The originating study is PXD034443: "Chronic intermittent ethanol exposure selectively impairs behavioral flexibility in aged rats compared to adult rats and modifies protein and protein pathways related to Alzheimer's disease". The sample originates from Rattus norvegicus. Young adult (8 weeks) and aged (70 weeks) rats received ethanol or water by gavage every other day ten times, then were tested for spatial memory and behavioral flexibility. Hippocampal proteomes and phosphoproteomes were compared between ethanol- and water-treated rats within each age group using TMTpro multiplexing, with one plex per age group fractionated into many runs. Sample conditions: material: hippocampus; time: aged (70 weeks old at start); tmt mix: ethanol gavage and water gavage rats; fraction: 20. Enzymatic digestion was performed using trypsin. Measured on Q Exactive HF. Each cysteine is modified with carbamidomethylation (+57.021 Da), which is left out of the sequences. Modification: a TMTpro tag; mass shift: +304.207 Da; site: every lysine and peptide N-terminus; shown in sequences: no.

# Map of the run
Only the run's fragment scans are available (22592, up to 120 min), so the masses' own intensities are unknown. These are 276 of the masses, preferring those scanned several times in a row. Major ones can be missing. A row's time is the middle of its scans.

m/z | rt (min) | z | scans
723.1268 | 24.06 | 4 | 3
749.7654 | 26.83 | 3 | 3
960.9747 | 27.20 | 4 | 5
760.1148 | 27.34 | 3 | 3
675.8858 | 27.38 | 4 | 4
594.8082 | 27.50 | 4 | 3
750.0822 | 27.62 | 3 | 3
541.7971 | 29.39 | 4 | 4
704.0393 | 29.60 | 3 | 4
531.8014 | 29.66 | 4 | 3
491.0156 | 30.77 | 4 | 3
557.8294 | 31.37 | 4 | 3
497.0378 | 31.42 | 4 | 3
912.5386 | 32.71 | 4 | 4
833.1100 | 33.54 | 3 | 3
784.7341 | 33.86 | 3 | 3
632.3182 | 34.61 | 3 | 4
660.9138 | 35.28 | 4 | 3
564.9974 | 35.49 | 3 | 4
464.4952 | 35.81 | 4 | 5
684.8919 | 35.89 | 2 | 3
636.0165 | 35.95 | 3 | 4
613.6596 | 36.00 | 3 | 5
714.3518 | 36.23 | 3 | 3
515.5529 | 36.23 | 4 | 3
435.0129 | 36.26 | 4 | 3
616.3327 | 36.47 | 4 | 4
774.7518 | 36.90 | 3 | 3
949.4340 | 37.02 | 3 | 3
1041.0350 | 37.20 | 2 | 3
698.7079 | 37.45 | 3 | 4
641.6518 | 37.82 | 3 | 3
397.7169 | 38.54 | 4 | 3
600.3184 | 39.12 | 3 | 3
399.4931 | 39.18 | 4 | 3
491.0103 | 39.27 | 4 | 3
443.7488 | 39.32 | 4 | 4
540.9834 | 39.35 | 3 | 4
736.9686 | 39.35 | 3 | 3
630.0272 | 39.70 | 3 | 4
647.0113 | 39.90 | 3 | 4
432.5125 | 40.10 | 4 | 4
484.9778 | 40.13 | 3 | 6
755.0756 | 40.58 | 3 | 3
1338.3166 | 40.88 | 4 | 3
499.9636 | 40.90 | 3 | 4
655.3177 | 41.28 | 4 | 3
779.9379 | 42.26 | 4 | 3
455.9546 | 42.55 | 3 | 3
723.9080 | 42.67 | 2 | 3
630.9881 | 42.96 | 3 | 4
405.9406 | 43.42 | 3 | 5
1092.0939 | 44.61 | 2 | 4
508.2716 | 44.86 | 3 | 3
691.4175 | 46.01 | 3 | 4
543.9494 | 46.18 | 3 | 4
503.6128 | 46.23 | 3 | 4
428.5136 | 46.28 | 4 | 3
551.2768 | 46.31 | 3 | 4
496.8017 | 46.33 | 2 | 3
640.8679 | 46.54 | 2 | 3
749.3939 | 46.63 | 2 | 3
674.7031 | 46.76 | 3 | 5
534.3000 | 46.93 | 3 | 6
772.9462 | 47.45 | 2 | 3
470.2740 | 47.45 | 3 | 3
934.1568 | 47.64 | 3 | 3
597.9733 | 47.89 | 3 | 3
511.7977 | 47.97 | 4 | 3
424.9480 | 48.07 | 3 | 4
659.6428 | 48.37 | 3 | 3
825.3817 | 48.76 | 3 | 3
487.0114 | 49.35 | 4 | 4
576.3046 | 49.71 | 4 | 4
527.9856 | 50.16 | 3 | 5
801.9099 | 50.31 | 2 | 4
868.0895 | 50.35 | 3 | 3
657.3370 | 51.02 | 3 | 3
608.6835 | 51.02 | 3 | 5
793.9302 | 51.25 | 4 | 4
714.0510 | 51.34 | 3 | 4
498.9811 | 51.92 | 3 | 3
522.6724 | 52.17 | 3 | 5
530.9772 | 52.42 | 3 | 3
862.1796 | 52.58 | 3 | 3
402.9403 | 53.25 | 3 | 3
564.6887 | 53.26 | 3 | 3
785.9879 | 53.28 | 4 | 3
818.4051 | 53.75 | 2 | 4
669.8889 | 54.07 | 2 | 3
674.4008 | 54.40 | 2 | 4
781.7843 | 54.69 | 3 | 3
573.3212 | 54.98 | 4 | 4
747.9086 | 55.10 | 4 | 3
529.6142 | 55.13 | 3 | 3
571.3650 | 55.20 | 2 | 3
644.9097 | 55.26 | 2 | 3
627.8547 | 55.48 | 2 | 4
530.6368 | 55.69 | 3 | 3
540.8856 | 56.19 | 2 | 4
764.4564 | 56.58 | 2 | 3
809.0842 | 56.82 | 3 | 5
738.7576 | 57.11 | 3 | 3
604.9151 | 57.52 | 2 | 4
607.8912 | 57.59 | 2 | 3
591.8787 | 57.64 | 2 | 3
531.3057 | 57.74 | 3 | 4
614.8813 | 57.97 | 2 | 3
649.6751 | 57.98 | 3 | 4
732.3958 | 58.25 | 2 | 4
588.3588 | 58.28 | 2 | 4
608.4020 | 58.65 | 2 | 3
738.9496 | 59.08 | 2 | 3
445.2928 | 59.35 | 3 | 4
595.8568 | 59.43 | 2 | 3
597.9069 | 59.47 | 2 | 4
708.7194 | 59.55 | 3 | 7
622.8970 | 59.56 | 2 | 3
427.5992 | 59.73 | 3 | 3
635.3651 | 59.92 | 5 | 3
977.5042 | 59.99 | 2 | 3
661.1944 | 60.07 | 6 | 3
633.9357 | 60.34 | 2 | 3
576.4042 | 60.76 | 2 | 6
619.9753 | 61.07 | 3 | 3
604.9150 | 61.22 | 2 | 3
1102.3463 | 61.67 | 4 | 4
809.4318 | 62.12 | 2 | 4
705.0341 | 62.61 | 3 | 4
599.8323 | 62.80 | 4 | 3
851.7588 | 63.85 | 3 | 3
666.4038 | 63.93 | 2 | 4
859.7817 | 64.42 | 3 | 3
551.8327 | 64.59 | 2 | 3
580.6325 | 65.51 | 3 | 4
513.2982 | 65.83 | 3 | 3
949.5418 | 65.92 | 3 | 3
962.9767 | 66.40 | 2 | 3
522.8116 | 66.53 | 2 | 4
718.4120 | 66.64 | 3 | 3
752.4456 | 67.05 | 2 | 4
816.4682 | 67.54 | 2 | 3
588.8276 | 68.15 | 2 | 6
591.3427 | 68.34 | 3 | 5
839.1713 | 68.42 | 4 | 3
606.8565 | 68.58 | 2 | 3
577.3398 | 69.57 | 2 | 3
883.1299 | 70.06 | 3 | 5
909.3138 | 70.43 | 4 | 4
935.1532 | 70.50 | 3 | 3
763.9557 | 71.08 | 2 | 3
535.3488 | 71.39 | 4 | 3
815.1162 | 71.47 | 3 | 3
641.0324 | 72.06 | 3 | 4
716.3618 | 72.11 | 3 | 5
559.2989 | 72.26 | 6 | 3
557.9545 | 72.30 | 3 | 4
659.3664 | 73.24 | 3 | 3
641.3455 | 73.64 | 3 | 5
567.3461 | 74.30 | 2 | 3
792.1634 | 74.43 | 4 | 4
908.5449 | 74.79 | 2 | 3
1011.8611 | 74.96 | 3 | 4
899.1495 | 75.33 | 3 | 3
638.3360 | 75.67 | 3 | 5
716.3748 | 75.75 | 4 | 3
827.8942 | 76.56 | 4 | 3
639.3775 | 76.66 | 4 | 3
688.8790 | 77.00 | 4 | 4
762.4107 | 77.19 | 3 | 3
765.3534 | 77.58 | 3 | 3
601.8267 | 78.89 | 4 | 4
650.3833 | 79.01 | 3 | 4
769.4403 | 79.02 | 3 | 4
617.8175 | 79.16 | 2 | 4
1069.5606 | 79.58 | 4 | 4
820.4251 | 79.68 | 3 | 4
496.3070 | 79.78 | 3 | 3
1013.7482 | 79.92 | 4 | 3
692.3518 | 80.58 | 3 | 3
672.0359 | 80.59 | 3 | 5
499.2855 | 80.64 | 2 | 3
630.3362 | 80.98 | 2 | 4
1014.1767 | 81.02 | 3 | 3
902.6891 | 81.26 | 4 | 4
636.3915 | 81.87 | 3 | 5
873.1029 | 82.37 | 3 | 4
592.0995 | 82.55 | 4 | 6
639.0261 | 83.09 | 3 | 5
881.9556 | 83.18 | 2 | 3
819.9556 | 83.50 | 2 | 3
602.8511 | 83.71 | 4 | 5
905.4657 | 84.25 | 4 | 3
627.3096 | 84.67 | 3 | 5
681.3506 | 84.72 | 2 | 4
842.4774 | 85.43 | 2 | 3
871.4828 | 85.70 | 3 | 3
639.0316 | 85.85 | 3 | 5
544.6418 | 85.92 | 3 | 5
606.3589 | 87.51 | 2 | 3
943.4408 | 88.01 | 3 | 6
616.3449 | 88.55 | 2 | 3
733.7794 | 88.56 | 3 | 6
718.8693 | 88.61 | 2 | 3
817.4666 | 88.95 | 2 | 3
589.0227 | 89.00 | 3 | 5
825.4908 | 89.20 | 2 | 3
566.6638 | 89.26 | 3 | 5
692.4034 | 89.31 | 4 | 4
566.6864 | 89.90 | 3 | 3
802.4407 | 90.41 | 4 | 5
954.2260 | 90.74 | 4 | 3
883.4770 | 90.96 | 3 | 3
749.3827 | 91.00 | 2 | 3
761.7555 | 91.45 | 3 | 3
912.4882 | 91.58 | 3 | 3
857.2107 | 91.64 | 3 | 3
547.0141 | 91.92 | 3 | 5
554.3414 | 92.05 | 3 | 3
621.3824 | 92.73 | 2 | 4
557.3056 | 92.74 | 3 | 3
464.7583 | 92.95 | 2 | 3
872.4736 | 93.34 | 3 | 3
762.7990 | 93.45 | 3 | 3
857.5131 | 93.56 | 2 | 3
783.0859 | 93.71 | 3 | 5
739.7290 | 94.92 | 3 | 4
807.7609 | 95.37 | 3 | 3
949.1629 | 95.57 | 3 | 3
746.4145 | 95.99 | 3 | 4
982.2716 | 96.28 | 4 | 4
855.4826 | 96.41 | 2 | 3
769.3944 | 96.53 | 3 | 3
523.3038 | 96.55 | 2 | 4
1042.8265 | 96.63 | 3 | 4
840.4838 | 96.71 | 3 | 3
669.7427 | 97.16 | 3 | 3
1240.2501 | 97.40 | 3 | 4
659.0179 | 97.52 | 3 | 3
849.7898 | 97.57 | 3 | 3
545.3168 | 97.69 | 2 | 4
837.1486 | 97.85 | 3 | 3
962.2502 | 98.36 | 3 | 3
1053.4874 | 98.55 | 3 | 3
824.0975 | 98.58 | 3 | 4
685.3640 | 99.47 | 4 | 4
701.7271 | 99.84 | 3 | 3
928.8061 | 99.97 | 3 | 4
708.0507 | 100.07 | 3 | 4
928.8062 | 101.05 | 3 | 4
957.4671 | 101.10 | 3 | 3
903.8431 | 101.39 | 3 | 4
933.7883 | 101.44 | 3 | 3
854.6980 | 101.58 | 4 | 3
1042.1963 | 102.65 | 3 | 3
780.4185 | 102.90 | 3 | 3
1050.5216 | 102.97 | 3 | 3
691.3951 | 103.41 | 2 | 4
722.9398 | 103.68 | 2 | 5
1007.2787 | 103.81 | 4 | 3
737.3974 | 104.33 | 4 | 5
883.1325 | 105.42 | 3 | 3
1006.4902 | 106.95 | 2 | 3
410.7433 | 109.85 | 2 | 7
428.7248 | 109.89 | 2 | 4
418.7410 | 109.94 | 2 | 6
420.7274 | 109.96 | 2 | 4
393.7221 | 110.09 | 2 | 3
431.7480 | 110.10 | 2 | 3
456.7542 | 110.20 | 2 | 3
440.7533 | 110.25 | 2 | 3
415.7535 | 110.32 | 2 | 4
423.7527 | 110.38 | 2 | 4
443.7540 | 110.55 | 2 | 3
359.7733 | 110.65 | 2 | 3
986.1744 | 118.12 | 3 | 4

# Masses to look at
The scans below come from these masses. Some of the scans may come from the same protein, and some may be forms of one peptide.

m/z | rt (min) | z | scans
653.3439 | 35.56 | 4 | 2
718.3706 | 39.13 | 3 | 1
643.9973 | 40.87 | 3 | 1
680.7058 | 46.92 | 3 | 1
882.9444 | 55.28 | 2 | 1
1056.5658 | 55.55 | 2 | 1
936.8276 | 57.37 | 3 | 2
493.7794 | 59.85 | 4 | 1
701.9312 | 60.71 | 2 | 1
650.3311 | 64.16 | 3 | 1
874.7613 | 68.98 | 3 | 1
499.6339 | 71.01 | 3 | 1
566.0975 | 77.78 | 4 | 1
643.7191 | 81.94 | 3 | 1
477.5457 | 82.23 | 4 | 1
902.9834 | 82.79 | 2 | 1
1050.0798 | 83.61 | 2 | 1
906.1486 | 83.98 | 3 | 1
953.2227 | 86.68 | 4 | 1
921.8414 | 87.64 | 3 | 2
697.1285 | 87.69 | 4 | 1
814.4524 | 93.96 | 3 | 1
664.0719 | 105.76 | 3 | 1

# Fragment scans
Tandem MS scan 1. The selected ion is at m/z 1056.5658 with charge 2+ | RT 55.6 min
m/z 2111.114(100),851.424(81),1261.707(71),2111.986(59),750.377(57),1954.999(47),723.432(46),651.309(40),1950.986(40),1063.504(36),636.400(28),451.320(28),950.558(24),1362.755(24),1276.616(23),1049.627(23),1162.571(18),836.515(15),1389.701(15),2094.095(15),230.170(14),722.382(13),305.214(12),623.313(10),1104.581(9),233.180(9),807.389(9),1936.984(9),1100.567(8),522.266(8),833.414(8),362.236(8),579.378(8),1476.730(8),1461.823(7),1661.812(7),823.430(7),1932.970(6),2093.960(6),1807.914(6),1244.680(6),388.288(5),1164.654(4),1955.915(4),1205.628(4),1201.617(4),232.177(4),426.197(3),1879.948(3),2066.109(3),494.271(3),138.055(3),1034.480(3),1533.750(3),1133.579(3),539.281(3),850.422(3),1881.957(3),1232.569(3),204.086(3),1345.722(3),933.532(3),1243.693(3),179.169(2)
Interpretation: GCEVTPDVNISGQK
Estimated probability: 99%
Protein: FERM domain containing kindlin 2 (Fermt2, A0A8I6G699)
Explained peaks: whole tag = 305.214; b1 = 362.236; int(PDVN) = 426.197; y1 = 451.320; a2 = 494.271; b2 = 522.266; int(PDVNI) = 539.281; y2 = 579.378; a3 = 623.313; y3 = 636.400; b3 = 651.309; a4 = 722.382; y4 = 723.432; b4 = 750.377; a5 = 823.430; b5-H2O = 833.414; y5 = 836.515; b5 = 851.424; y6-NH3 = 933.532; y6 = 950.558; y7 = 1049.627; b7 = 1063.504; b8 = 1162.571; y8 = 1164.654; y9-H2O = 1243.693; y9-NH3 = 1244.680; y9 = 1261.707; b9 = 1276.616; y10-NH3 = 1345.722; y10 = 1362.755; b10 = 1389.701; y11 = 1461.823; b11 = 1476.730; b12 = 1533.750; b13 = 1661.812

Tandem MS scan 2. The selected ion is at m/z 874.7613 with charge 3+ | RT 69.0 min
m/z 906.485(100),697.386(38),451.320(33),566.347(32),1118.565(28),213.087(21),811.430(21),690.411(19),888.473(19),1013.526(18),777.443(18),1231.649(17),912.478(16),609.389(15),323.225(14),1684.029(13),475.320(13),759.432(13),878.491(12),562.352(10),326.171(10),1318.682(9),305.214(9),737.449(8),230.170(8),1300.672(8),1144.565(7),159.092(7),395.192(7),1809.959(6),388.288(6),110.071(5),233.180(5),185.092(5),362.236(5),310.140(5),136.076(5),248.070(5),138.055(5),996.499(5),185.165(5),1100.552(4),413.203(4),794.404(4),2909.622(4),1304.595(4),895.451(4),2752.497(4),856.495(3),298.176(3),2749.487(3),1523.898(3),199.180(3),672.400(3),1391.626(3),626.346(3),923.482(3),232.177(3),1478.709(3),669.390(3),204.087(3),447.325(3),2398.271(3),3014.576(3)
Interpretation: GISQSEPDLSCMTTNMDK
Estimated probability: 99%
Protein: Voltage-dependent R-type calcium channel subunit alpha-1E (Cacna1e, Q07652)
Explained peaks: int(PD-CO) = 185.092; int(PD) = 213.087; int(SC) = 248.070; whole tag = 305.214; int(PDL) = 326.171; b1 = 362.236; int(PDLS) = 413.203; a2 = 447.325; y1 = 451.320; b2 = 475.320; b3 = 562.352; y2 = 566.347; b4-H2O = 672.400; b4 = 690.411; y3 = 697.386; b5-H2O = 759.432; b5 = 777.443; y4-NH3 = 794.404; y4 = 811.430; a6 = 878.491; b6-H2O = 888.473; y5-NH3 = 895.451; b6 = 906.485; y5 = 912.478; y6-NH3 = 996.499; y6 = 1013.526; b8-H2O = 1100.552; b8 = 1118.565; y7 = 1144.565; b9 = 1231.649; b10-H2O = 1300.672; y8 = 1304.595; b10 = 1318.682; y9 = 1391.626; b11 = 1478.709

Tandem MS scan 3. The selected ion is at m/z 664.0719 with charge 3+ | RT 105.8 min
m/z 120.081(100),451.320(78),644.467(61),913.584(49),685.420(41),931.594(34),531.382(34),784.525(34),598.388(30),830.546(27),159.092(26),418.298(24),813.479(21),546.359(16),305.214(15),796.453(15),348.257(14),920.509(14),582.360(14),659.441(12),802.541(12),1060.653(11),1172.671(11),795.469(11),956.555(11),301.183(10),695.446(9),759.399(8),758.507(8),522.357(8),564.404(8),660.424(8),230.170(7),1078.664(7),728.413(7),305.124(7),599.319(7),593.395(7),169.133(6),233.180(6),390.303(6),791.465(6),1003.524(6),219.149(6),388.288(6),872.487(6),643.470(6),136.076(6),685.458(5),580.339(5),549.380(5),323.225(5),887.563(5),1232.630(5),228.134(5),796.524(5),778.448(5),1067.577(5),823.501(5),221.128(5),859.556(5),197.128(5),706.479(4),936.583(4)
Interpretation: ILLWTFVQSFK
Estimated probability: 99%
Protein: Voltage-dependent R-type calcium channel subunit alpha-1E (Cacna1e, Q07652) (or a close relative)
Explained peaks: imm(F) = 120.081; imm(W) = 159.092; int(VQ) = 228.134; whole tag = 305.214; a1 = 390.303; b1 = 418.298; y1 = 451.320; b2 = 531.382; y2 = 598.388; b3 = 644.467; y3 = 685.420; y10-NH3^2+ = 778.448; y4-H2O = 795.469; y4-NH3 = 796.453; y4 = 813.479; b4 = 830.546; b5-H2O = 913.584; b5 = 931.594; b6-H2O = 1060.653; b6 = 1078.664

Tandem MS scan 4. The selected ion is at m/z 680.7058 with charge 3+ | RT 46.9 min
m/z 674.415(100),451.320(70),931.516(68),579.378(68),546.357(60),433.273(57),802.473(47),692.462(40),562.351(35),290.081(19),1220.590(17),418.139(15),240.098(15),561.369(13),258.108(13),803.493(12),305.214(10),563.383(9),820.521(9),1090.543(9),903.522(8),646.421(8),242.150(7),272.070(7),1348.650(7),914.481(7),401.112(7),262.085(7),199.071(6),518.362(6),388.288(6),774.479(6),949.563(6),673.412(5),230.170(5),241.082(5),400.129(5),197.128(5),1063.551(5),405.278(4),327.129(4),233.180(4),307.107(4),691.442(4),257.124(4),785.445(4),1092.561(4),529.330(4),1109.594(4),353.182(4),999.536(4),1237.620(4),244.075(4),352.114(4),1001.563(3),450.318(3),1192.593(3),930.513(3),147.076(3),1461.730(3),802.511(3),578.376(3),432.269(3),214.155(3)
Interpretation: QLQQECEQLQK
Estimated probability: 99%
Protein: Serine/threonine-protein kinase SIK3 (Sik3, M0RD40)
Explained peaks: int(LQ-CO) = 214.155; int(QE-H2O) = 240.098; int(LQ) = 242.150; int(QQ) = 257.124; int(QE) = 258.108; int(EC-CO) = 262.085; int(EC-H2O) = 272.070; int(EC) = 290.081; whole tag = 305.214; int(QEC-H2O) = 400.129; a1 = 405.278; int(QEC) = 418.139; b1 = 433.273; y1 = 451.320; a2 = 518.362; b2-NH3 = 529.330; b2 = 546.357; y2-H2O = 561.369; y2-NH3 = 562.351; y2 = 579.378; a3 = 646.421; b3 = 674.415; y3 = 692.462; a4 = 774.479; b4-NH3 = 785.445; b4 = 802.473; y4-H2O = 802.511; y4-NH3 = 803.493; y4 = 820.521; a5 = 903.522; b5-NH3 = 914.481; b5 = 931.516; y5 = 949.563; y6-NH3 = 1092.561; y6 = 1109.594; a7 = 1192.593; b7 = 1220.590; b8 = 1348.650; b9 = 1461.730

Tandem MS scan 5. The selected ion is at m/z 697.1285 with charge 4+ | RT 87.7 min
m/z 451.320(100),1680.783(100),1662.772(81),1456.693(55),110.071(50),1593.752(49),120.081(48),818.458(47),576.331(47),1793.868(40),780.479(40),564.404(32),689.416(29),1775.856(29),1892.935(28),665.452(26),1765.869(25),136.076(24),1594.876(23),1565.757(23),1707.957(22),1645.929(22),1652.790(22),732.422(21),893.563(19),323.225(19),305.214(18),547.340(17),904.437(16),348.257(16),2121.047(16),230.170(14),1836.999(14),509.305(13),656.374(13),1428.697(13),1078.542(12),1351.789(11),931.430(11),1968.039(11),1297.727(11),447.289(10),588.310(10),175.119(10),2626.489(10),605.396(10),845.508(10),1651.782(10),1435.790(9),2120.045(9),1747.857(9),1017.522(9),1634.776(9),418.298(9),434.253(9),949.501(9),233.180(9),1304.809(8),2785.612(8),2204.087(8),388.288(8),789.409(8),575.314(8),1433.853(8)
Interpretation: AAELEMELNEHSLVIDTLK plus a sodium ion in place of a proton (+21.982 Da), site not determined
Estimated probability: 90%
Protein: Prefoldin subunit 2 (Pfdn2, B0BN18)
Explained peaks: imm(H) = 110.071; whole tag = 305.214; a1 = 348.257; b2 = 447.289; y1 = 451.320; y2 = 564.404; b3 = 576.331; y3 = 665.452; b4 = 689.416; y4 = 780.479; b5 = 818.458; y5 = 893.563; b6 = 949.501; b7 = 1078.542; a10 = 1428.697; b10 = 1456.693; a11 = 1565.757; b11 = 1593.752; y11 = 1594.876; a12 = 1652.790; b12-H2O = 1662.772; b12 = 1680.783; y12 = 1707.957; a13 = 1765.869; b13-H2O = 1775.856; b13 = 1793.868; y13 = 1836.999; b14 = 1892.935; y14 = 1968.039; b16 = 2121.047; b17-H2O = 2204.087

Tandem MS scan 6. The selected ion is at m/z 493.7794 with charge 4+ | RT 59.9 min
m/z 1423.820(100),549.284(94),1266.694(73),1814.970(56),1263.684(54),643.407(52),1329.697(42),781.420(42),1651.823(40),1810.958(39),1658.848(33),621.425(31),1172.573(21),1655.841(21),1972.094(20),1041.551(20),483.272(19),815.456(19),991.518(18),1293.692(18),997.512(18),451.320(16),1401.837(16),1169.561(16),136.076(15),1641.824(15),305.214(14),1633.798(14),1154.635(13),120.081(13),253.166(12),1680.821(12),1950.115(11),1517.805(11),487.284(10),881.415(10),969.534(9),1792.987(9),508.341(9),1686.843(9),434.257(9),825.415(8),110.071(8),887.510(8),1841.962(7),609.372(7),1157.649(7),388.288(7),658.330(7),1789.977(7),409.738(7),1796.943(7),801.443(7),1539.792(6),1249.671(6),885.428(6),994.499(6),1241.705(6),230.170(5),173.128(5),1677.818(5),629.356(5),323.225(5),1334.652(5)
Interpretation: EDLRLPEGDLGK, carrying a sodium ion in place of a proton (+21.982 Da) at an undetermined site
Estimated probability: 90%
Protein: Eukaryotic translation initiation factor 5A-1 (Eif5a, Q3T1J1)
Explained peaks: whole tag = 305.214; b4^2+ = 409.738; b1 = 434.257; y1 = 451.320; y2 = 508.341; b2 = 549.284; y3 = 621.425; b4-NH3 = 801.443; y5 = 815.456; y7 = 1041.551; y8 = 1154.635; b7 = 1157.649; b9-NH3 = 1334.652; y10 = 1423.820; p = 1972.094

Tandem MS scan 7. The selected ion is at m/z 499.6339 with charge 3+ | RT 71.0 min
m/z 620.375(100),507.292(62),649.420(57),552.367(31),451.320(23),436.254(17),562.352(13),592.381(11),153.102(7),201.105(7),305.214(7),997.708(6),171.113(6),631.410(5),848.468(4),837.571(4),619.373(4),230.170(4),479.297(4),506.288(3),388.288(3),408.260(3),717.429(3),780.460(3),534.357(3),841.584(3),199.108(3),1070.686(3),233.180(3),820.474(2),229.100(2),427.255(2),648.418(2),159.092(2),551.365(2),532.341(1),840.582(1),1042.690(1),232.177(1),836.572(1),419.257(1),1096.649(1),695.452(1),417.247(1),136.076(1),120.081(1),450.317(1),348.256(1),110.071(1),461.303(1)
Interpretation: MALPMPTK
Estimated probability: 99%
Protein: Disco-interacting protein 2 homolog B (Dip2b, A0ABK0M0J6)
Explained peaks: int(PT-CO) = 171.113; int(PT) = 199.108; int(PM-CO) = 201.105; int(PM) = 229.100; whole tag = 305.214; a1 = 408.260; b1 = 436.254; y1 = 451.320; a2 = 479.297; b2 = 507.292; y2-H2O = 534.357; y2 = 552.367; a3 = 592.381; b3 = 620.375; y3-H2O = 631.410; y3 = 649.420; b4 = 717.429; y4 = 780.460; a5 = 820.474; b5 = 848.468

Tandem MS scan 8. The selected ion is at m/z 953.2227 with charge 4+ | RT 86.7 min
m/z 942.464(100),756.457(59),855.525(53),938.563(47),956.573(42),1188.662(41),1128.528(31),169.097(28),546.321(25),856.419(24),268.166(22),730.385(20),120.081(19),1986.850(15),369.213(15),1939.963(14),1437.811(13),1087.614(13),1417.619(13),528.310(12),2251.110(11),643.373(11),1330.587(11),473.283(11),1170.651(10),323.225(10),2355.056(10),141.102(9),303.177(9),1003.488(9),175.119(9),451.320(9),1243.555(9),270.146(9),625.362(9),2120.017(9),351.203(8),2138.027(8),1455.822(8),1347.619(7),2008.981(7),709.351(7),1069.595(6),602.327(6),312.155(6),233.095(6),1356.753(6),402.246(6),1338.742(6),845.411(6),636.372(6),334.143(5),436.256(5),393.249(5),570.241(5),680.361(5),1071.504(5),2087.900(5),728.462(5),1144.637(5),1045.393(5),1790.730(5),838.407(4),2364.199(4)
Interpretation: GPSPLVTMTPAVPAVTPVDEESSDGEPDQEAVQR
Estimated probability: 99%
Protein: Serine/threonine-protein kinase SIK3 (Sik3, M0RD40)
Explained peaks: int(PA-CO) = 141.102; int(PA) = 169.097; y1 = 175.119; int(TM) = 233.095; int(PAV) = 268.166; int(TPA) = 270.146; y2 = 303.177; int(PVD) = 312.155; int(TMT) = 334.143; int(TPAV) = 369.213; y3 = 402.246; int(PAVPA) = 436.256; y4 = 473.283; b3-H2O = 528.310; b3 = 546.321; int(PVDEE) = 570.241; y5 = 602.327; b4-H2O = 625.362; b4 = 643.373; a5 = 728.462; y6 = 730.385; b5 = 756.457; y7 = 845.411; b6 = 855.525; b7-H2O = 938.563; y8 = 942.464; b7 = 956.573; b8-H2O = 1069.595; y9 = 1071.504; b8 = 1087.614; y10 = 1128.528; b9-H2O = 1170.651; b9 = 1188.662; y11 = 1243.555; y12 = 1330.587; b11-H2O = 1338.742; b11 = 1356.753; y13 = 1417.619; b12-H2O = 1437.811; b12 = 1455.822; y16 = 1790.730; y18 = 1986.850; y19 = 2087.900; y22 = 2355.056

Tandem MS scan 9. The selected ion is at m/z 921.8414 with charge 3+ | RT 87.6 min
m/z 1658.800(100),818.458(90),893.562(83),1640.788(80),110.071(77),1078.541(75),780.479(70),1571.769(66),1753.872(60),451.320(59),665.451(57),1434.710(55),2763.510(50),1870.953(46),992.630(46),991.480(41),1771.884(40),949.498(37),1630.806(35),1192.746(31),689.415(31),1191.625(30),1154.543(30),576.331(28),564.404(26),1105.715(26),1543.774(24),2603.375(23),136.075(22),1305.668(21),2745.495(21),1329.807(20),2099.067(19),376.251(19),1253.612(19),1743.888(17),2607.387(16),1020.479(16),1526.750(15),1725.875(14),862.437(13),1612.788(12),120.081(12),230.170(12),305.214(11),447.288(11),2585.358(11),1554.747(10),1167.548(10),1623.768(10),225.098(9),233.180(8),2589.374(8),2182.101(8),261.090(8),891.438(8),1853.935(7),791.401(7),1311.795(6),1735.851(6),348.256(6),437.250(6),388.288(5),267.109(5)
Against scan 5, the neutral mass is about 21.98 Da lighter. The peaks in common include that scan's b5, b6, b7, y1, y2, y3, y4 and y5. Shifted by that mass: scan 5's b10 to 1434.710, b11 to 1571.769, b12 to 1658.800, b13 to 1771.884, b14 to 1870.953.
Interpretation: AAELEMELNEHSLVIDTLK
Estimated probability: 99%
Protein: Prefoldin subunit 2 (Pfdn2, B0BN18)
Explained peaks: imm(H) = 110.071; int(HS) = 225.098; int(EM) = 261.090; int(EH) = 267.109; whole tag = 305.214; a1 = 348.256; b1 = 376.251; int(HSLV) = 437.250; b2 = 447.288; y1 = 451.320; y2 = 564.404; b3 = 576.331; y3 = 665.451; b4 = 689.415; y4 = 780.479; b5 = 818.458; y5 = 893.562; b6 = 949.498; y6 = 992.630; b7 = 1078.541; y7 = 1105.715; b8 = 1191.625; y8 = 1192.746; b9 = 1305.668; y9-H2O = 1311.795; y9 = 1329.807; b10 = 1434.710; a11 = 1543.774; b11-NH3 = 1554.747; b11 = 1571.769; a12 = 1630.806; b12-H2O = 1640.788; b12 = 1658.800; a13 = 1743.888; b13-H2O = 1753.872; b13 = 1771.884; b14-NH3 = 1853.935; b14 = 1870.953; b16 = 2099.067; b17-H2O = 2182.101; p = 2763.510

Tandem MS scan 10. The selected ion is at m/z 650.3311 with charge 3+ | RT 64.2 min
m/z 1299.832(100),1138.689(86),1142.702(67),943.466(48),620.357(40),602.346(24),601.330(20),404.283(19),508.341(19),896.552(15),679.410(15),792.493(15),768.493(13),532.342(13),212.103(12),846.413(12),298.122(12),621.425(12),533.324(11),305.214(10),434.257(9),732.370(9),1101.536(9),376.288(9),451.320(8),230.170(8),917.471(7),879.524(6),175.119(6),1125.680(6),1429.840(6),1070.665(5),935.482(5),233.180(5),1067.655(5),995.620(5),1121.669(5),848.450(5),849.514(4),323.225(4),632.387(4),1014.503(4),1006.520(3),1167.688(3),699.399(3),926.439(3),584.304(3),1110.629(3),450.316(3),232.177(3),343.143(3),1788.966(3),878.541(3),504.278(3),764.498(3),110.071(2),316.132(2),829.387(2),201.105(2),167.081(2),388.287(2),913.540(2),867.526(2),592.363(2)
Interpretation: EVSPMSAPNMPSIER
Estimated probability: 99%
Protein: Voltage-dependent R-type calcium channel subunit alpha-1E (Cacna1e, Q07652)
Explained peaks: y1 = 175.119; int(SPM-H2O) = 298.122; whole tag = 305.214; int(SPM) = 316.132; int(PNM) = 343.143; b1 = 434.257; y4 = 504.278; b2 = 533.324; y5-NH3 = 584.304; a3 = 592.363; y5 = 601.330; b3-H2O = 602.346; b3 = 620.357; b4-H2O = 699.399; y6 = 732.370; y7-NH3 = 829.387; y7 = 846.413; b5 = 848.450; b6-H2O = 917.471; y8-NH3 = 926.439; b6 = 935.482; y8 = 943.466; b7 = 1006.520; y9 = 1014.503; y10 = 1101.536

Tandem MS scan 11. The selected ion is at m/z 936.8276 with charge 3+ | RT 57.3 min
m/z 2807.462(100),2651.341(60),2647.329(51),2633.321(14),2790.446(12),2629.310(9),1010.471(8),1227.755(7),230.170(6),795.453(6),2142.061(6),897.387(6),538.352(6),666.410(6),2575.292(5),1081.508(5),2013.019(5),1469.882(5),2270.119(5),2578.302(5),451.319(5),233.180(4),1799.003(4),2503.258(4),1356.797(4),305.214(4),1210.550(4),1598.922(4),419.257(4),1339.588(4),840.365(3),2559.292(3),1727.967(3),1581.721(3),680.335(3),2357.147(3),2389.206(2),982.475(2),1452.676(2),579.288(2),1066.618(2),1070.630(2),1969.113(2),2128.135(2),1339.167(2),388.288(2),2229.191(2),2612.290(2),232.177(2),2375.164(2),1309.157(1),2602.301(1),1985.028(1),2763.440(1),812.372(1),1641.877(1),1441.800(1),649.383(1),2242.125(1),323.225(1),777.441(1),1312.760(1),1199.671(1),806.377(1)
Interpretation: NCTCGLAEELEKEQSK
Estimated probability: 99%
Protein: Anamorsin (Ciapin1, Q5XID1)
Explained peaks: whole tag = 305.214; b1 = 419.257; y1 = 451.319; y2 = 538.352; b2 = 579.288; y3-NH3 = 649.383; y3 = 666.410; b3 = 680.335; y4-H2O = 777.441; y4 = 795.453; a4 = 812.372; b4 = 840.365; b5 = 897.387; a6 = 982.475; b6 = 1010.471; b7 = 1081.508; b8 = 1210.550; y5 = 1227.755; b9 = 1339.588; y6 = 1356.797; b10 = 1452.676; y7 = 1469.882; b11 = 1581.721; y8 = 1598.922; y9 = 1727.967; y10 = 1799.003; y12 = 1969.113

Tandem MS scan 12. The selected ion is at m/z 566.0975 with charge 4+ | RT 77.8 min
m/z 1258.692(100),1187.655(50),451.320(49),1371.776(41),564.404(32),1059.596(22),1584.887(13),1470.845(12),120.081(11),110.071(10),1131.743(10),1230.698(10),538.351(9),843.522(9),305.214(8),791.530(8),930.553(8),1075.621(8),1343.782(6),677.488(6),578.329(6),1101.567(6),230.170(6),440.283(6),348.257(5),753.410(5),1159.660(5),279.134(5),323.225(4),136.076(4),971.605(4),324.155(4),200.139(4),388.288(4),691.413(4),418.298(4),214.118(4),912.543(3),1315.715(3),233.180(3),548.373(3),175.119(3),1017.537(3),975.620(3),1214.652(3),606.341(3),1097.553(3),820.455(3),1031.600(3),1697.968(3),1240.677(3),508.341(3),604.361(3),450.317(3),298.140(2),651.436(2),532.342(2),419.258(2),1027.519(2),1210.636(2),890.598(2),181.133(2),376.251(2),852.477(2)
Interpretation: SLKEFQENIIK
Estimated probability: 75%
Protein: Uncharacterized protein (A0ABK0LTN3), if the peptide is right
Explained peaks: imm(F) = 120.081; whole tag = 305.214; y1 = 451.320; y2 = 564.404; y3 = 677.488; y4 = 791.530; y6-NH3 = 1031.600; b7 = 1470.845; b8 = 1584.887; b9 = 1697.968

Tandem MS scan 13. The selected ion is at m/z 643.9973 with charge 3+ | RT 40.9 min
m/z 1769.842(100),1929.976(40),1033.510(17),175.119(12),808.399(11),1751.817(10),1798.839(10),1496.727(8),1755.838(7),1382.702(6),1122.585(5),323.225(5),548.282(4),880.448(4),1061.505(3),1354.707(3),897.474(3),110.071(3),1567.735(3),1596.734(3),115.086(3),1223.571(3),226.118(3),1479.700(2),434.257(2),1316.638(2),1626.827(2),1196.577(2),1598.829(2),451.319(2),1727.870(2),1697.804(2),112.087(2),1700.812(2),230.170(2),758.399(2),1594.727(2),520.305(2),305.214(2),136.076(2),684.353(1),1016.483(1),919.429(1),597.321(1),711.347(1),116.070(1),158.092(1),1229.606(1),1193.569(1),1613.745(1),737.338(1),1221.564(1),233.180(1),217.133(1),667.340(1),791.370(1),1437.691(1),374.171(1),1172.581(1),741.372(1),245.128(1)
Interpretation: EYSGRPQPYPFER
Estimated probability: 99%
Protein: Mitochondrial coenzyme A transporter SLC25A42 (Slc25a42, P0C546)
Explained peaks: imm(R-NH3) = 112.087; imm(Y) = 136.076; y1-NH3 = 158.092; y1 = 175.119; y3^2+ = 226.118; whole tag = 305.214; int(PFE) = 374.171; b1 = 434.257; y4 = 548.282; b2 = 597.321; y11^2+ = 667.340; b3 = 684.353; y5 = 711.347; b4 = 741.372; y6-NH3 = 791.370; y6 = 808.399; b5-NH3 = 880.448; b5 = 897.474; y7-NH3 = 919.429; y8-NH3 = 1016.483; y8 = 1033.510; b7 = 1122.585; y9-NH3 = 1172.581; y10-NH3 = 1229.606; y11-NH3 = 1316.638; a9 = 1354.707; b9 = 1382.702; y12-NH3 = 1479.700; y12 = 1496.727; a11 = 1598.829; b11 = 1626.827; p = 1929.976

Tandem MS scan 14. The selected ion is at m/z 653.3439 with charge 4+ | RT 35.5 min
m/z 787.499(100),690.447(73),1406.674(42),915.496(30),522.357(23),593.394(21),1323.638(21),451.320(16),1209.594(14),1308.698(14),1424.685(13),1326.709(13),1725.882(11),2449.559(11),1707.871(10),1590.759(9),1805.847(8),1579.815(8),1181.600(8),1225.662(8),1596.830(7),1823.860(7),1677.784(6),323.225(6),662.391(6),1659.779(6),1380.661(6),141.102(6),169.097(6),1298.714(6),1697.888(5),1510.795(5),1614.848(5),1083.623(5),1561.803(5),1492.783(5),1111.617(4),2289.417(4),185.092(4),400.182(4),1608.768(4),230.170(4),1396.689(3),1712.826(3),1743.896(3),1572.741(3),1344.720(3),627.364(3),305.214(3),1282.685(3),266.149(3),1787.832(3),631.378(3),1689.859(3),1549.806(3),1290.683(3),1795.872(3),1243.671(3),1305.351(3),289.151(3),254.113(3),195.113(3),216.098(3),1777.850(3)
Interpretation: NSRPSS[+79.9663]PVNTPSSQPPAAK
Estimated probability: 80%
Not ruled out: NSRPS[+79.9663]SPVNTPSSQPPAAK (prob. 15%)
The doubt is over which residue is modified.
Protein: ENAH, actin regulator (Enah, A0A8I6GMP8)
Explained peaks (first sequence): int(PA-CO) = 141.102; int(PA) = 169.097; int(PS) = 185.092; int(PP) = 195.113; int(NT) = 216.098; int(PPA) = 266.149; whole tag = 305.214; int(NTPS) = 400.182; y1 = 451.320; y2 = 522.357; y3 = 593.394; b3 = 662.391; y4 = 690.447; y5 = 787.499; b6-H3PO4 = 915.496; b8-H3PO4 = 1111.617; a8 = 1181.600; b8 = 1209.594; b9-H3PO4 = 1225.662; b9 = 1323.638; b10-H3PO4 = 1326.709; a10 = 1396.689; b10-H2O = 1406.674; b10 = 1424.685; b12-H3PO4 = 1510.795; b12-H2O = 1590.759; b12 = 1608.768; b13-H2O = 1677.784; b14-H3PO4 = 1725.882; a14 = 1795.872; b14-H2O = 1805.847; b14 = 1823.860

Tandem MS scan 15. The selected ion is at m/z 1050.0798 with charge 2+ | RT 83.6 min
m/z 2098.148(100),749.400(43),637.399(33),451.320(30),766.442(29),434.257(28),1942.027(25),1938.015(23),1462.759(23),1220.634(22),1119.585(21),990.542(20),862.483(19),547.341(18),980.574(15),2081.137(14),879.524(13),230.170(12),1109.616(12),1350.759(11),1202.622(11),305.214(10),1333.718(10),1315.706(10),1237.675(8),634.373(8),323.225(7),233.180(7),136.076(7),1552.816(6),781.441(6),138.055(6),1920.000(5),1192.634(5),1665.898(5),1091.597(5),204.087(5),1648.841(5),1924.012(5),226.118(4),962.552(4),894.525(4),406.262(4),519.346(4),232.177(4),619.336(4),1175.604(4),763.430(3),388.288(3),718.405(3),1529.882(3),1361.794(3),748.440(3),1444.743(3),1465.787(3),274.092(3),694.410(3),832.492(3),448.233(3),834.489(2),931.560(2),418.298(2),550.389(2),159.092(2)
Interpretation: EISDLQETIEWK
Estimated probability: 99%
Protein: LRR binding FLII interacting protein 1 (Lrrfip1, A0ABK0M8G1)
Explained peaks: imm(W) = 159.092; whole tag = 305.214; a1 = 406.262; b1 = 434.257; y1 = 451.320; a2 = 519.346; b2 = 547.341; y7^2+ = 619.336; b3 = 634.373; y2 = 637.399; b4 = 749.400; y3 = 766.442; a5 = 834.489; b5 = 862.483; y4 = 879.524; a6 = 962.552; y5 = 980.574; b6 = 990.542; y6-H2O = 1091.597; y6 = 1109.616; b7 = 1119.585; a8 = 1192.634; b8-H2O = 1202.622; b8 = 1220.634; y7 = 1237.675; b9-H2O = 1315.706; b9 = 1333.718; y8 = 1350.759; b10-H2O = 1444.743; b10 = 1462.759; y9 = 1465.787; y10 = 1552.816; b11 = 1648.841; y11 = 1665.898

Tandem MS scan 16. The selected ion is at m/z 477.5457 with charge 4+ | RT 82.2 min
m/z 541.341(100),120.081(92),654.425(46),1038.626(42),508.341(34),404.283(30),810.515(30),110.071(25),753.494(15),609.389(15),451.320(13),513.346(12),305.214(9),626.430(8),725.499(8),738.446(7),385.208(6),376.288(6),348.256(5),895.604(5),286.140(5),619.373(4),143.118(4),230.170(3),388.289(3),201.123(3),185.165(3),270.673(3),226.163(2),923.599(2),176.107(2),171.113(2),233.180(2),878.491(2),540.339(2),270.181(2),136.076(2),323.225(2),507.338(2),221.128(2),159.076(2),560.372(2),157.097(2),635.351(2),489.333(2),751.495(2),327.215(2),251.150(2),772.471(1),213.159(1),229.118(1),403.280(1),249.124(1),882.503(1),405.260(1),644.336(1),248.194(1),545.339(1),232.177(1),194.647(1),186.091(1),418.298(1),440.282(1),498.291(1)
Interpretation: VHLVGIDIFTGK
Estimated probability: 99%
Protein: Eukaryotic translation initiation factor 5A-1 (Eif5a, Q3T1J1)
Explained peaks: imm(H) = 110.071; imm(F) = 120.081; int(GI-CO) = 143.118; int(VG) = 157.097; int(TG) = 159.076; int(GI) = 171.113; int(LV-CO) = 185.165; int(ID-CO) = 201.123; int(LV) = 213.159; int(FT-CO) = 221.128; y1^2+ = 226.163; int(ID) = 229.118; int(FT) = 249.124; int(HL) = 251.150; int(LVG) = 270.181; int(GID) = 286.140; whole tag = 305.214; a1 = 376.288; int(VGID) = 385.208; b1 = 404.283; y1 = 451.320; y2 = 508.341; a2 = 513.346; b2 = 541.341; y3 = 609.389; a3 = 626.430; b3 = 654.425; a4 = 725.499; y4-H2O = 738.446; b4 = 753.494; b5 = 810.515; a6 = 895.604; b6 = 923.599; b7 = 1038.626

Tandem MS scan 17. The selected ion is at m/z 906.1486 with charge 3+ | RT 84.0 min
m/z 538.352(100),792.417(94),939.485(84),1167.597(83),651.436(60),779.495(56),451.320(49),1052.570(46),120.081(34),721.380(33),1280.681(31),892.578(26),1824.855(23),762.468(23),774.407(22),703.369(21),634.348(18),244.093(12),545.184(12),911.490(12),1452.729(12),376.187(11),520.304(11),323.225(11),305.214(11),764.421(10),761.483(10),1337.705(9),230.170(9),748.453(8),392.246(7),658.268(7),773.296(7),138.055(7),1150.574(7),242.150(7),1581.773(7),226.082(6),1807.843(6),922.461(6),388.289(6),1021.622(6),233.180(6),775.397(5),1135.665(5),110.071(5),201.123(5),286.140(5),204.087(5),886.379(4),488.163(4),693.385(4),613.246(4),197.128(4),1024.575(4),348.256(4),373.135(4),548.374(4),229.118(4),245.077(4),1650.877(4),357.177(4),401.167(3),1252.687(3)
Interpretation: SQNSAFLDLGDENEIQLSK
Estimated probability: 99%
Protein: Calcium dependent secretion activator 2 (Cadps2, A0A8I6GDI0)
Explained peaks: imm(F) = 120.081; int(LS) = 201.123; int(EN-H2O) = 226.082; int(LD) = 229.118; int(IQ) = 242.150; int(EN) = 244.093; int(DE) = 245.077; int(DLG) = 286.140; whole tag = 305.214; int(NEI) = 357.177; int(ENE) = 373.135; int(FLD) = 376.187; b1 = 392.246; int(DLGD) = 401.167; y1 = 451.320; int(DENE) = 488.163; b2 = 520.304; y2 = 538.352; b3 = 634.348; y3 = 651.436; a4 = 693.385; b4-H2O = 703.369; b4 = 721.380; y4-H2O = 761.483; y4-NH3 = 762.468; a5 = 764.421; b5-H2O = 774.407; b5-NH3 = 775.397; y4 = 779.495; b5 = 792.417; y5 = 892.578; a6 = 911.490; b6-NH3 = 922.461; b6 = 939.485; y6 = 1021.622; a7 = 1024.575; b7 = 1052.570; y7 = 1135.665; b8-NH3 = 1150.574; b8 = 1167.597; a9 = 1252.687; b9 = 1280.681; b10 = 1337.705; b11 = 1452.729; b12 = 1581.773; b14-NH3 = 1807.843; b14 = 1824.855

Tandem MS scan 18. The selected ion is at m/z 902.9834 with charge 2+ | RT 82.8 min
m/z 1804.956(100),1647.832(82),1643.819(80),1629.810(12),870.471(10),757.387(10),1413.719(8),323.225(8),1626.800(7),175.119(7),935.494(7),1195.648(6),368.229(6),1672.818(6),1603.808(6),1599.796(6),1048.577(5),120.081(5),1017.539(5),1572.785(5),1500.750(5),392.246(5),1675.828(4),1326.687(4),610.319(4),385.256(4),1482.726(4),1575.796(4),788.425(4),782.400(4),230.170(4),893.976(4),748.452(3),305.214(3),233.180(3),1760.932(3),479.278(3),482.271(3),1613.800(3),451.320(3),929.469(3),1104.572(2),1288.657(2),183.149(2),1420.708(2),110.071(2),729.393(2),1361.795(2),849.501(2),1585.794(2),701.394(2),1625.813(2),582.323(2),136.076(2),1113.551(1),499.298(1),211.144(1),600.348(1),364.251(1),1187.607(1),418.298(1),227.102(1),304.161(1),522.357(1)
Interpretation: SSMFIFSTTNPIR
Estimated probability: 99%
Protein: Voltage-dependent R-type calcium channel subunit alpha-1E (Cacna1e, Q07652)
Explained peaks: imm(F) = 120.081; y1 = 175.119; whole tag = 305.214; a1 = 364.251; y3-NH3 = 368.229; y3 = 385.256; b1 = 392.246; b2 = 479.278; y4-NH3 = 482.271; y4 = 499.298; a3 = 582.323; y5 = 600.348; b3 = 610.319; y6 = 701.394; a4 = 729.393; b4 = 757.387; y7 = 788.425; b5 = 870.471; p-H2O^2+ = 893.976; y8 = 935.494; b6 = 1017.539; y9 = 1048.577; b7 = 1104.572; b8-H2O = 1187.607; y10 = 1195.648; b9-H2O = 1288.657; y11 = 1326.687; y12 = 1413.719; b10 = 1420.708; p = 1804.956

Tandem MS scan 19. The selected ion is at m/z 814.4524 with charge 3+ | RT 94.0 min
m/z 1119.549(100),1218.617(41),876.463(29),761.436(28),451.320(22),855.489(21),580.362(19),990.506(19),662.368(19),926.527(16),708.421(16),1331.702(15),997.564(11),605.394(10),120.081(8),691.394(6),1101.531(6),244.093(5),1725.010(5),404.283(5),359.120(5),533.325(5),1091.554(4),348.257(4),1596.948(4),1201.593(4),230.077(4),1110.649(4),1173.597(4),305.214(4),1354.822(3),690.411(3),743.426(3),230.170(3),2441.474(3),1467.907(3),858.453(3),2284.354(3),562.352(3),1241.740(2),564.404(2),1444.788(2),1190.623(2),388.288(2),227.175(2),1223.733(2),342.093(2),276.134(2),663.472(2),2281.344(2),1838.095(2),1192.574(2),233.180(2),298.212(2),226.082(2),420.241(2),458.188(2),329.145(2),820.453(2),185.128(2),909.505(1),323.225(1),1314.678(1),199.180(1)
Interpretation: VEEVDNEVLLAAFQEK
Estimated probability: 99%
Protein: Poly (ADP-ribose) polymerase family, member 9 (Parp9, A0A8I6AD67)
Explained peaks: imm(F) = 120.081; int(LA) = 185.128; int(LL-CO) = 199.180; int(NE-H2O) = 226.082; int(LL) = 227.175; int(DN) = 230.077; int(NE) = 244.093; int(FQ) = 276.134; int(LLA) = 298.212; whole tag = 305.214; int(VDN) = 329.145; int(DNE) = 359.120; b1 = 404.283; y1 = 451.320; int(EVDN) = 458.188; b2 = 533.325; y2-H2O = 562.352; y2 = 580.362; b3 = 662.368; y3-H2O = 690.411; y3-NH3 = 691.394; y3 = 708.421; b4-H2O = 743.426; b4 = 761.436; y4 = 855.489; b5-H2O = 858.453; b5 = 876.463; y5-NH3 = 909.505; y5 = 926.527; b6 = 990.506; y6 = 997.564; a7 = 1091.554; b7-H2O = 1101.531; y7 = 1110.649; b7 = 1119.549; a8 = 1190.623; b8-NH3 = 1201.593; b8 = 1218.617; y8 = 1223.733; b9-NH3 = 1314.678; b9 = 1331.702; b10 = 1444.788

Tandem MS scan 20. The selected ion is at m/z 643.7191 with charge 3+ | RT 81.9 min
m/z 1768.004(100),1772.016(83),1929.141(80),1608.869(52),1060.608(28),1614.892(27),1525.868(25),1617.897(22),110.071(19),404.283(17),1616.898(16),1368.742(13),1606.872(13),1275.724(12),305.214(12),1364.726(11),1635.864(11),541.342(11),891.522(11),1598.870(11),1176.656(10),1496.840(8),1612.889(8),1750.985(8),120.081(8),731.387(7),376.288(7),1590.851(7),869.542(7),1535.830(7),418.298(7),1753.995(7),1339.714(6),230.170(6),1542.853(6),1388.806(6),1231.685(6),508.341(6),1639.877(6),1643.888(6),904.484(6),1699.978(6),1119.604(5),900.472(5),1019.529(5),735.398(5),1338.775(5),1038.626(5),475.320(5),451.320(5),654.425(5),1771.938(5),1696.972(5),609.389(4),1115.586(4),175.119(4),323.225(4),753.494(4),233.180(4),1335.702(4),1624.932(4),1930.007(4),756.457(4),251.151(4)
Against scan 16, the neutral mass is about 21.98 Da heavier. Recurring here: that scan's b1, b2, b3, b4, y1, y2 and y3. Moved by the same mass: that scan's b7 to 1060.608.
Interpretation: VHLVGIDIFTGK + a sodium ion in place of a proton (+21.982 Da) (site open)
Estimated probability: 90%
Protein: Eukaryotic translation initiation factor 5A-1 (Eif5a, Q3T1J1)
Explained peaks: imm(H) = 110.071; imm(F) = 120.081; whole tag = 305.214; a1 = 376.288; b1 = 404.283; y1 = 451.320; y2 = 508.341; b2 = 541.342; y3 = 609.389; b3 = 654.425; b4 = 753.494; y4 = 756.457; y5 = 869.542; b7 = 1060.608; y8 = 1176.656; y9 = 1275.724; y10 = 1388.806; y11 = 1525.868; p = 1929.141

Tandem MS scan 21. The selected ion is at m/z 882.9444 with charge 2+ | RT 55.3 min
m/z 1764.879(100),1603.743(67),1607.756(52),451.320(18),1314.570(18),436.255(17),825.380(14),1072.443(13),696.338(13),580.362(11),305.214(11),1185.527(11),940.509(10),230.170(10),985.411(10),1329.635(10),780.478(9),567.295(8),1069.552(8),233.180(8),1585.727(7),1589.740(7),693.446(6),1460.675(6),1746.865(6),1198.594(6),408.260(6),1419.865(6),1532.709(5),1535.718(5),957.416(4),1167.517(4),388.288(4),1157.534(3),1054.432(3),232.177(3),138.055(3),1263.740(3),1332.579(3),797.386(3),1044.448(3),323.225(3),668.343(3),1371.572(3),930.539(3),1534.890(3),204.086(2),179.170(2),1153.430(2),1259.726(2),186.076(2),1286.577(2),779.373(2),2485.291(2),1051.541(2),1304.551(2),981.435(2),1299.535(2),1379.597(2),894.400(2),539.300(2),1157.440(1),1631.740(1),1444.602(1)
Interpretation: MMEECSLEK
Estimated probability: 99%
Protein: Voltage-dependent R-type calcium channel subunit alpha-1E (Cacna1e, Q07652)
Explained peaks: whole tag = 305.214; a1 = 408.260; b1 = 436.255; y1 = 451.320; a2 = 539.300; b2 = 567.295; y2 = 580.362; a3 = 668.343; y3 = 693.446; b3 = 696.338; y4 = 780.478; a4 = 797.386; b4 = 825.380; y5 = 940.509; a5 = 957.416; b5 = 985.411; a6 = 1044.448; y6-H2O = 1051.541; b6-H2O = 1054.432; y6 = 1069.552; b6 = 1072.443; a7 = 1157.534; b7-H2O = 1167.517; b7 = 1185.527; y7 = 1198.594; a8 = 1286.577; b8 = 1314.570; y8 = 1329.635; p = 1764.879

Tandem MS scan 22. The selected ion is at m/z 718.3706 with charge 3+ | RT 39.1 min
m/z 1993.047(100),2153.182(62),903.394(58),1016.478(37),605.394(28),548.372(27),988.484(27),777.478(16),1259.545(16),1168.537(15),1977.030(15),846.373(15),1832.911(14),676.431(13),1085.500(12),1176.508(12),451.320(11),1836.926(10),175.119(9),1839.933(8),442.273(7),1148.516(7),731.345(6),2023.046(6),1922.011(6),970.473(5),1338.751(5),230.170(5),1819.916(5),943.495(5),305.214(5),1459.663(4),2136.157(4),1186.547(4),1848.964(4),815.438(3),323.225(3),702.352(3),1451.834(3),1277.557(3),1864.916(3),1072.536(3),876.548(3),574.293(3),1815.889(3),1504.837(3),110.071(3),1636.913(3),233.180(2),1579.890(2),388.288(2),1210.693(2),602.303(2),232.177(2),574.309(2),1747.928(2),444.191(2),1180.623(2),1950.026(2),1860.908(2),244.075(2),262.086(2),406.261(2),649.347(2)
Interpretation: HCEDGICTVTAGPK
Estimated probability: 99%
Protein: Nuclear factor NF-kappa-B p105 subunit (Nfkb1, Q63369)
Explained peaks: imm(H) = 110.071; int(CT-H2O) = 244.075; int(CT) = 262.086; whole tag = 305.214; b1 = 442.273; y1 = 451.320; y2 = 548.372; a2 = 574.309; b2 = 602.303; y3 = 605.394; y4 = 676.431; b3 = 731.345; y5 = 777.478; b4 = 846.373; y6 = 876.548; b5 = 903.394; a6 = 988.484; b6 = 1016.478; a7 = 1148.516; b7 = 1176.508; b8-H2O = 1259.545; b8 = 1277.557; b10-H2O = 1459.663
Likely also present: TNEKEQLQGLNDR, charge 3, m/z 718.40; its peaks: y1 = 175.119; y5 = 574.293; b3 = 649.347; y6 = 702.352; y7 = 815.438; y8 = 943.495; y9 = 1072.536; b5 = 1210.693; b6 = 1338.751; b7 = 1451.834; y10 = 1504.837; b8 = 1579.890; b9 = 1636.913; y12 = 1747.928

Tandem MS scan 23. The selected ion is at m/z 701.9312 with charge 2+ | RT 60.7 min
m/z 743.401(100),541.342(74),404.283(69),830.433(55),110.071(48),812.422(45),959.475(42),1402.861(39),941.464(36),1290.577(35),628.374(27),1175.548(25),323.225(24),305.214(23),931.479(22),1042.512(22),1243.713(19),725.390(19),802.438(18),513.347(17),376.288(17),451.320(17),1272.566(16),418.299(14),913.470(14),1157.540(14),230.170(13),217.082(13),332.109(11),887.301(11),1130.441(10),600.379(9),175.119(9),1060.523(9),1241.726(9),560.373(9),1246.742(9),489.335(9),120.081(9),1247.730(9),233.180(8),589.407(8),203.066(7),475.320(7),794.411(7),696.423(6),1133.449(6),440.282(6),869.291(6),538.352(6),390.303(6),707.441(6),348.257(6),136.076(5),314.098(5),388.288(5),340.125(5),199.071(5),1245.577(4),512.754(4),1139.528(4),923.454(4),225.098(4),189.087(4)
Interpretation: LAAFSASK
Estimated probability: 70%
Protein: Inactive hydroxysteroid dehydrogenase-like protein 1 (Hsdl1, Q4V8B7), if the peptide is right
Explained peaks: imm(F) = 120.081; whole tag = 305.214; a1 = 390.303; b1 = 418.299; y1 = 451.320; b2 = 489.335; y2 = 538.352; b3 = 560.373; y4 = 696.423; b4 = 707.441; p = 1402.861

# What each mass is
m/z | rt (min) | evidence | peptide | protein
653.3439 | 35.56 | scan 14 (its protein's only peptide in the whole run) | NSRPSS[+79.9663]PVNTPSSQPPAAK (site uncertain) | Enah (rests on one peptide)
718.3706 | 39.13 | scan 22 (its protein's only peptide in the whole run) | HCEDGICTVTAGPK | Nfkb1 (rests on one peptide)
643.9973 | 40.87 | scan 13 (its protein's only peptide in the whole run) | EYSGRPQPYPFER | Slc25a42 (rests on one peptide)
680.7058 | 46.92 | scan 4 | QLQQECEQLQK | Sik3
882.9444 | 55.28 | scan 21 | MMEECSLEK | Cacna1e
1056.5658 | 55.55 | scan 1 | GCEVTPDVNISGQK | Fermt2
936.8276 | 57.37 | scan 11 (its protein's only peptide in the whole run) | NCTCGLAEELEKEQSK | Ciapin1 (rests on one peptide)
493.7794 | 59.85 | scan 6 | EDLRLPEGDLGK with a sodium ion in place of a proton (+21.982 Da) (unlocalised) | Eif5a
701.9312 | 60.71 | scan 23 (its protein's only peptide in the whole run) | LAAFSASK (uncertain) | Hsdl1, if the peptide is right (rests on one peptide)
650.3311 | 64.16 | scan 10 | EVSPMSAPNMPSIER | Cacna1e
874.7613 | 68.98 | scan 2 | GISQSEPDLSCMTTNMDK | Cacna1e
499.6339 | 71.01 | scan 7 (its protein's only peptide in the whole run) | MALPMPTK | Dip2b (rests on one peptide)
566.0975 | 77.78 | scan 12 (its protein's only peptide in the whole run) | SLKEFQENIIK (uncertain) | Uncharacterized protein (A0ABK0LTN3), if the peptide is right (rests on one peptide)
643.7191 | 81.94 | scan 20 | VHLVGIDIFTGK + a sodium ion in place of a proton (+21.982 Da) (site open) | Eif5a
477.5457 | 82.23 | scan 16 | VHLVGIDIFTGK | Eif5a
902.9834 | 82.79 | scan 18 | SSMFIFSTTNPIR | Cacna1e
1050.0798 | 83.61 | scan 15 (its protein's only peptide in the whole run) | EISDLQETIEWK | Lrrfip1 (rests on one peptide)
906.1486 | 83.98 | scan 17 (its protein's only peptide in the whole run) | SQNSAFLDLGDENEIQLSK | Cadps2 (rests on one peptide)
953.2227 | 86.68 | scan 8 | GPSPLVTMTPAVPAVTPVDEESSDGEPDQEAVQR | Sik3
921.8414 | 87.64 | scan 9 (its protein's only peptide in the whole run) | AAELEMELNEHSLVIDTLK | Pfdn2 (rests on one peptide)
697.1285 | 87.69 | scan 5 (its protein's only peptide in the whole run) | AAELEMELNEHSLVIDTLK + a sodium ion in place of a proton (+21.982 Da) (site open) | Pfdn2 (rests on one peptide)
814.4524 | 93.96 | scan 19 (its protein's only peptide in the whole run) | VEEVDNEVLLAAFQEK | Parp9 (rests on one peptide)
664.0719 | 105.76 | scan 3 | ILLWTFVQSFK | Cacna1e (or a close relative)

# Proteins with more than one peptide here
- Scans 2, 3, 10, 18 and 21: 5 peptides of Voltage-dependent R-type calcium channel subunit alpha-1E (Cacna1e, Q07652). These scans cover residues 685-699, 997-1014, 1083-1095, 1385-1393 and 1547-1557 of its 2222 residues. 1 of the peptides could also come from a close relative.
- Scans 4 and 8: 2 peptides of Serine/threonine-protein kinase SIK3 (Sik3, M0RD40). These scans cover residues 570-603 and 698-708 of its 1369 residues.
- Scans 6, 16 and 20: 2 peptides of Eukaryotic translation initiation factor 5A-1 (Eif5a, Q3T1J1). These scans cover residues 56-67 and 110-121 of its 154 residues.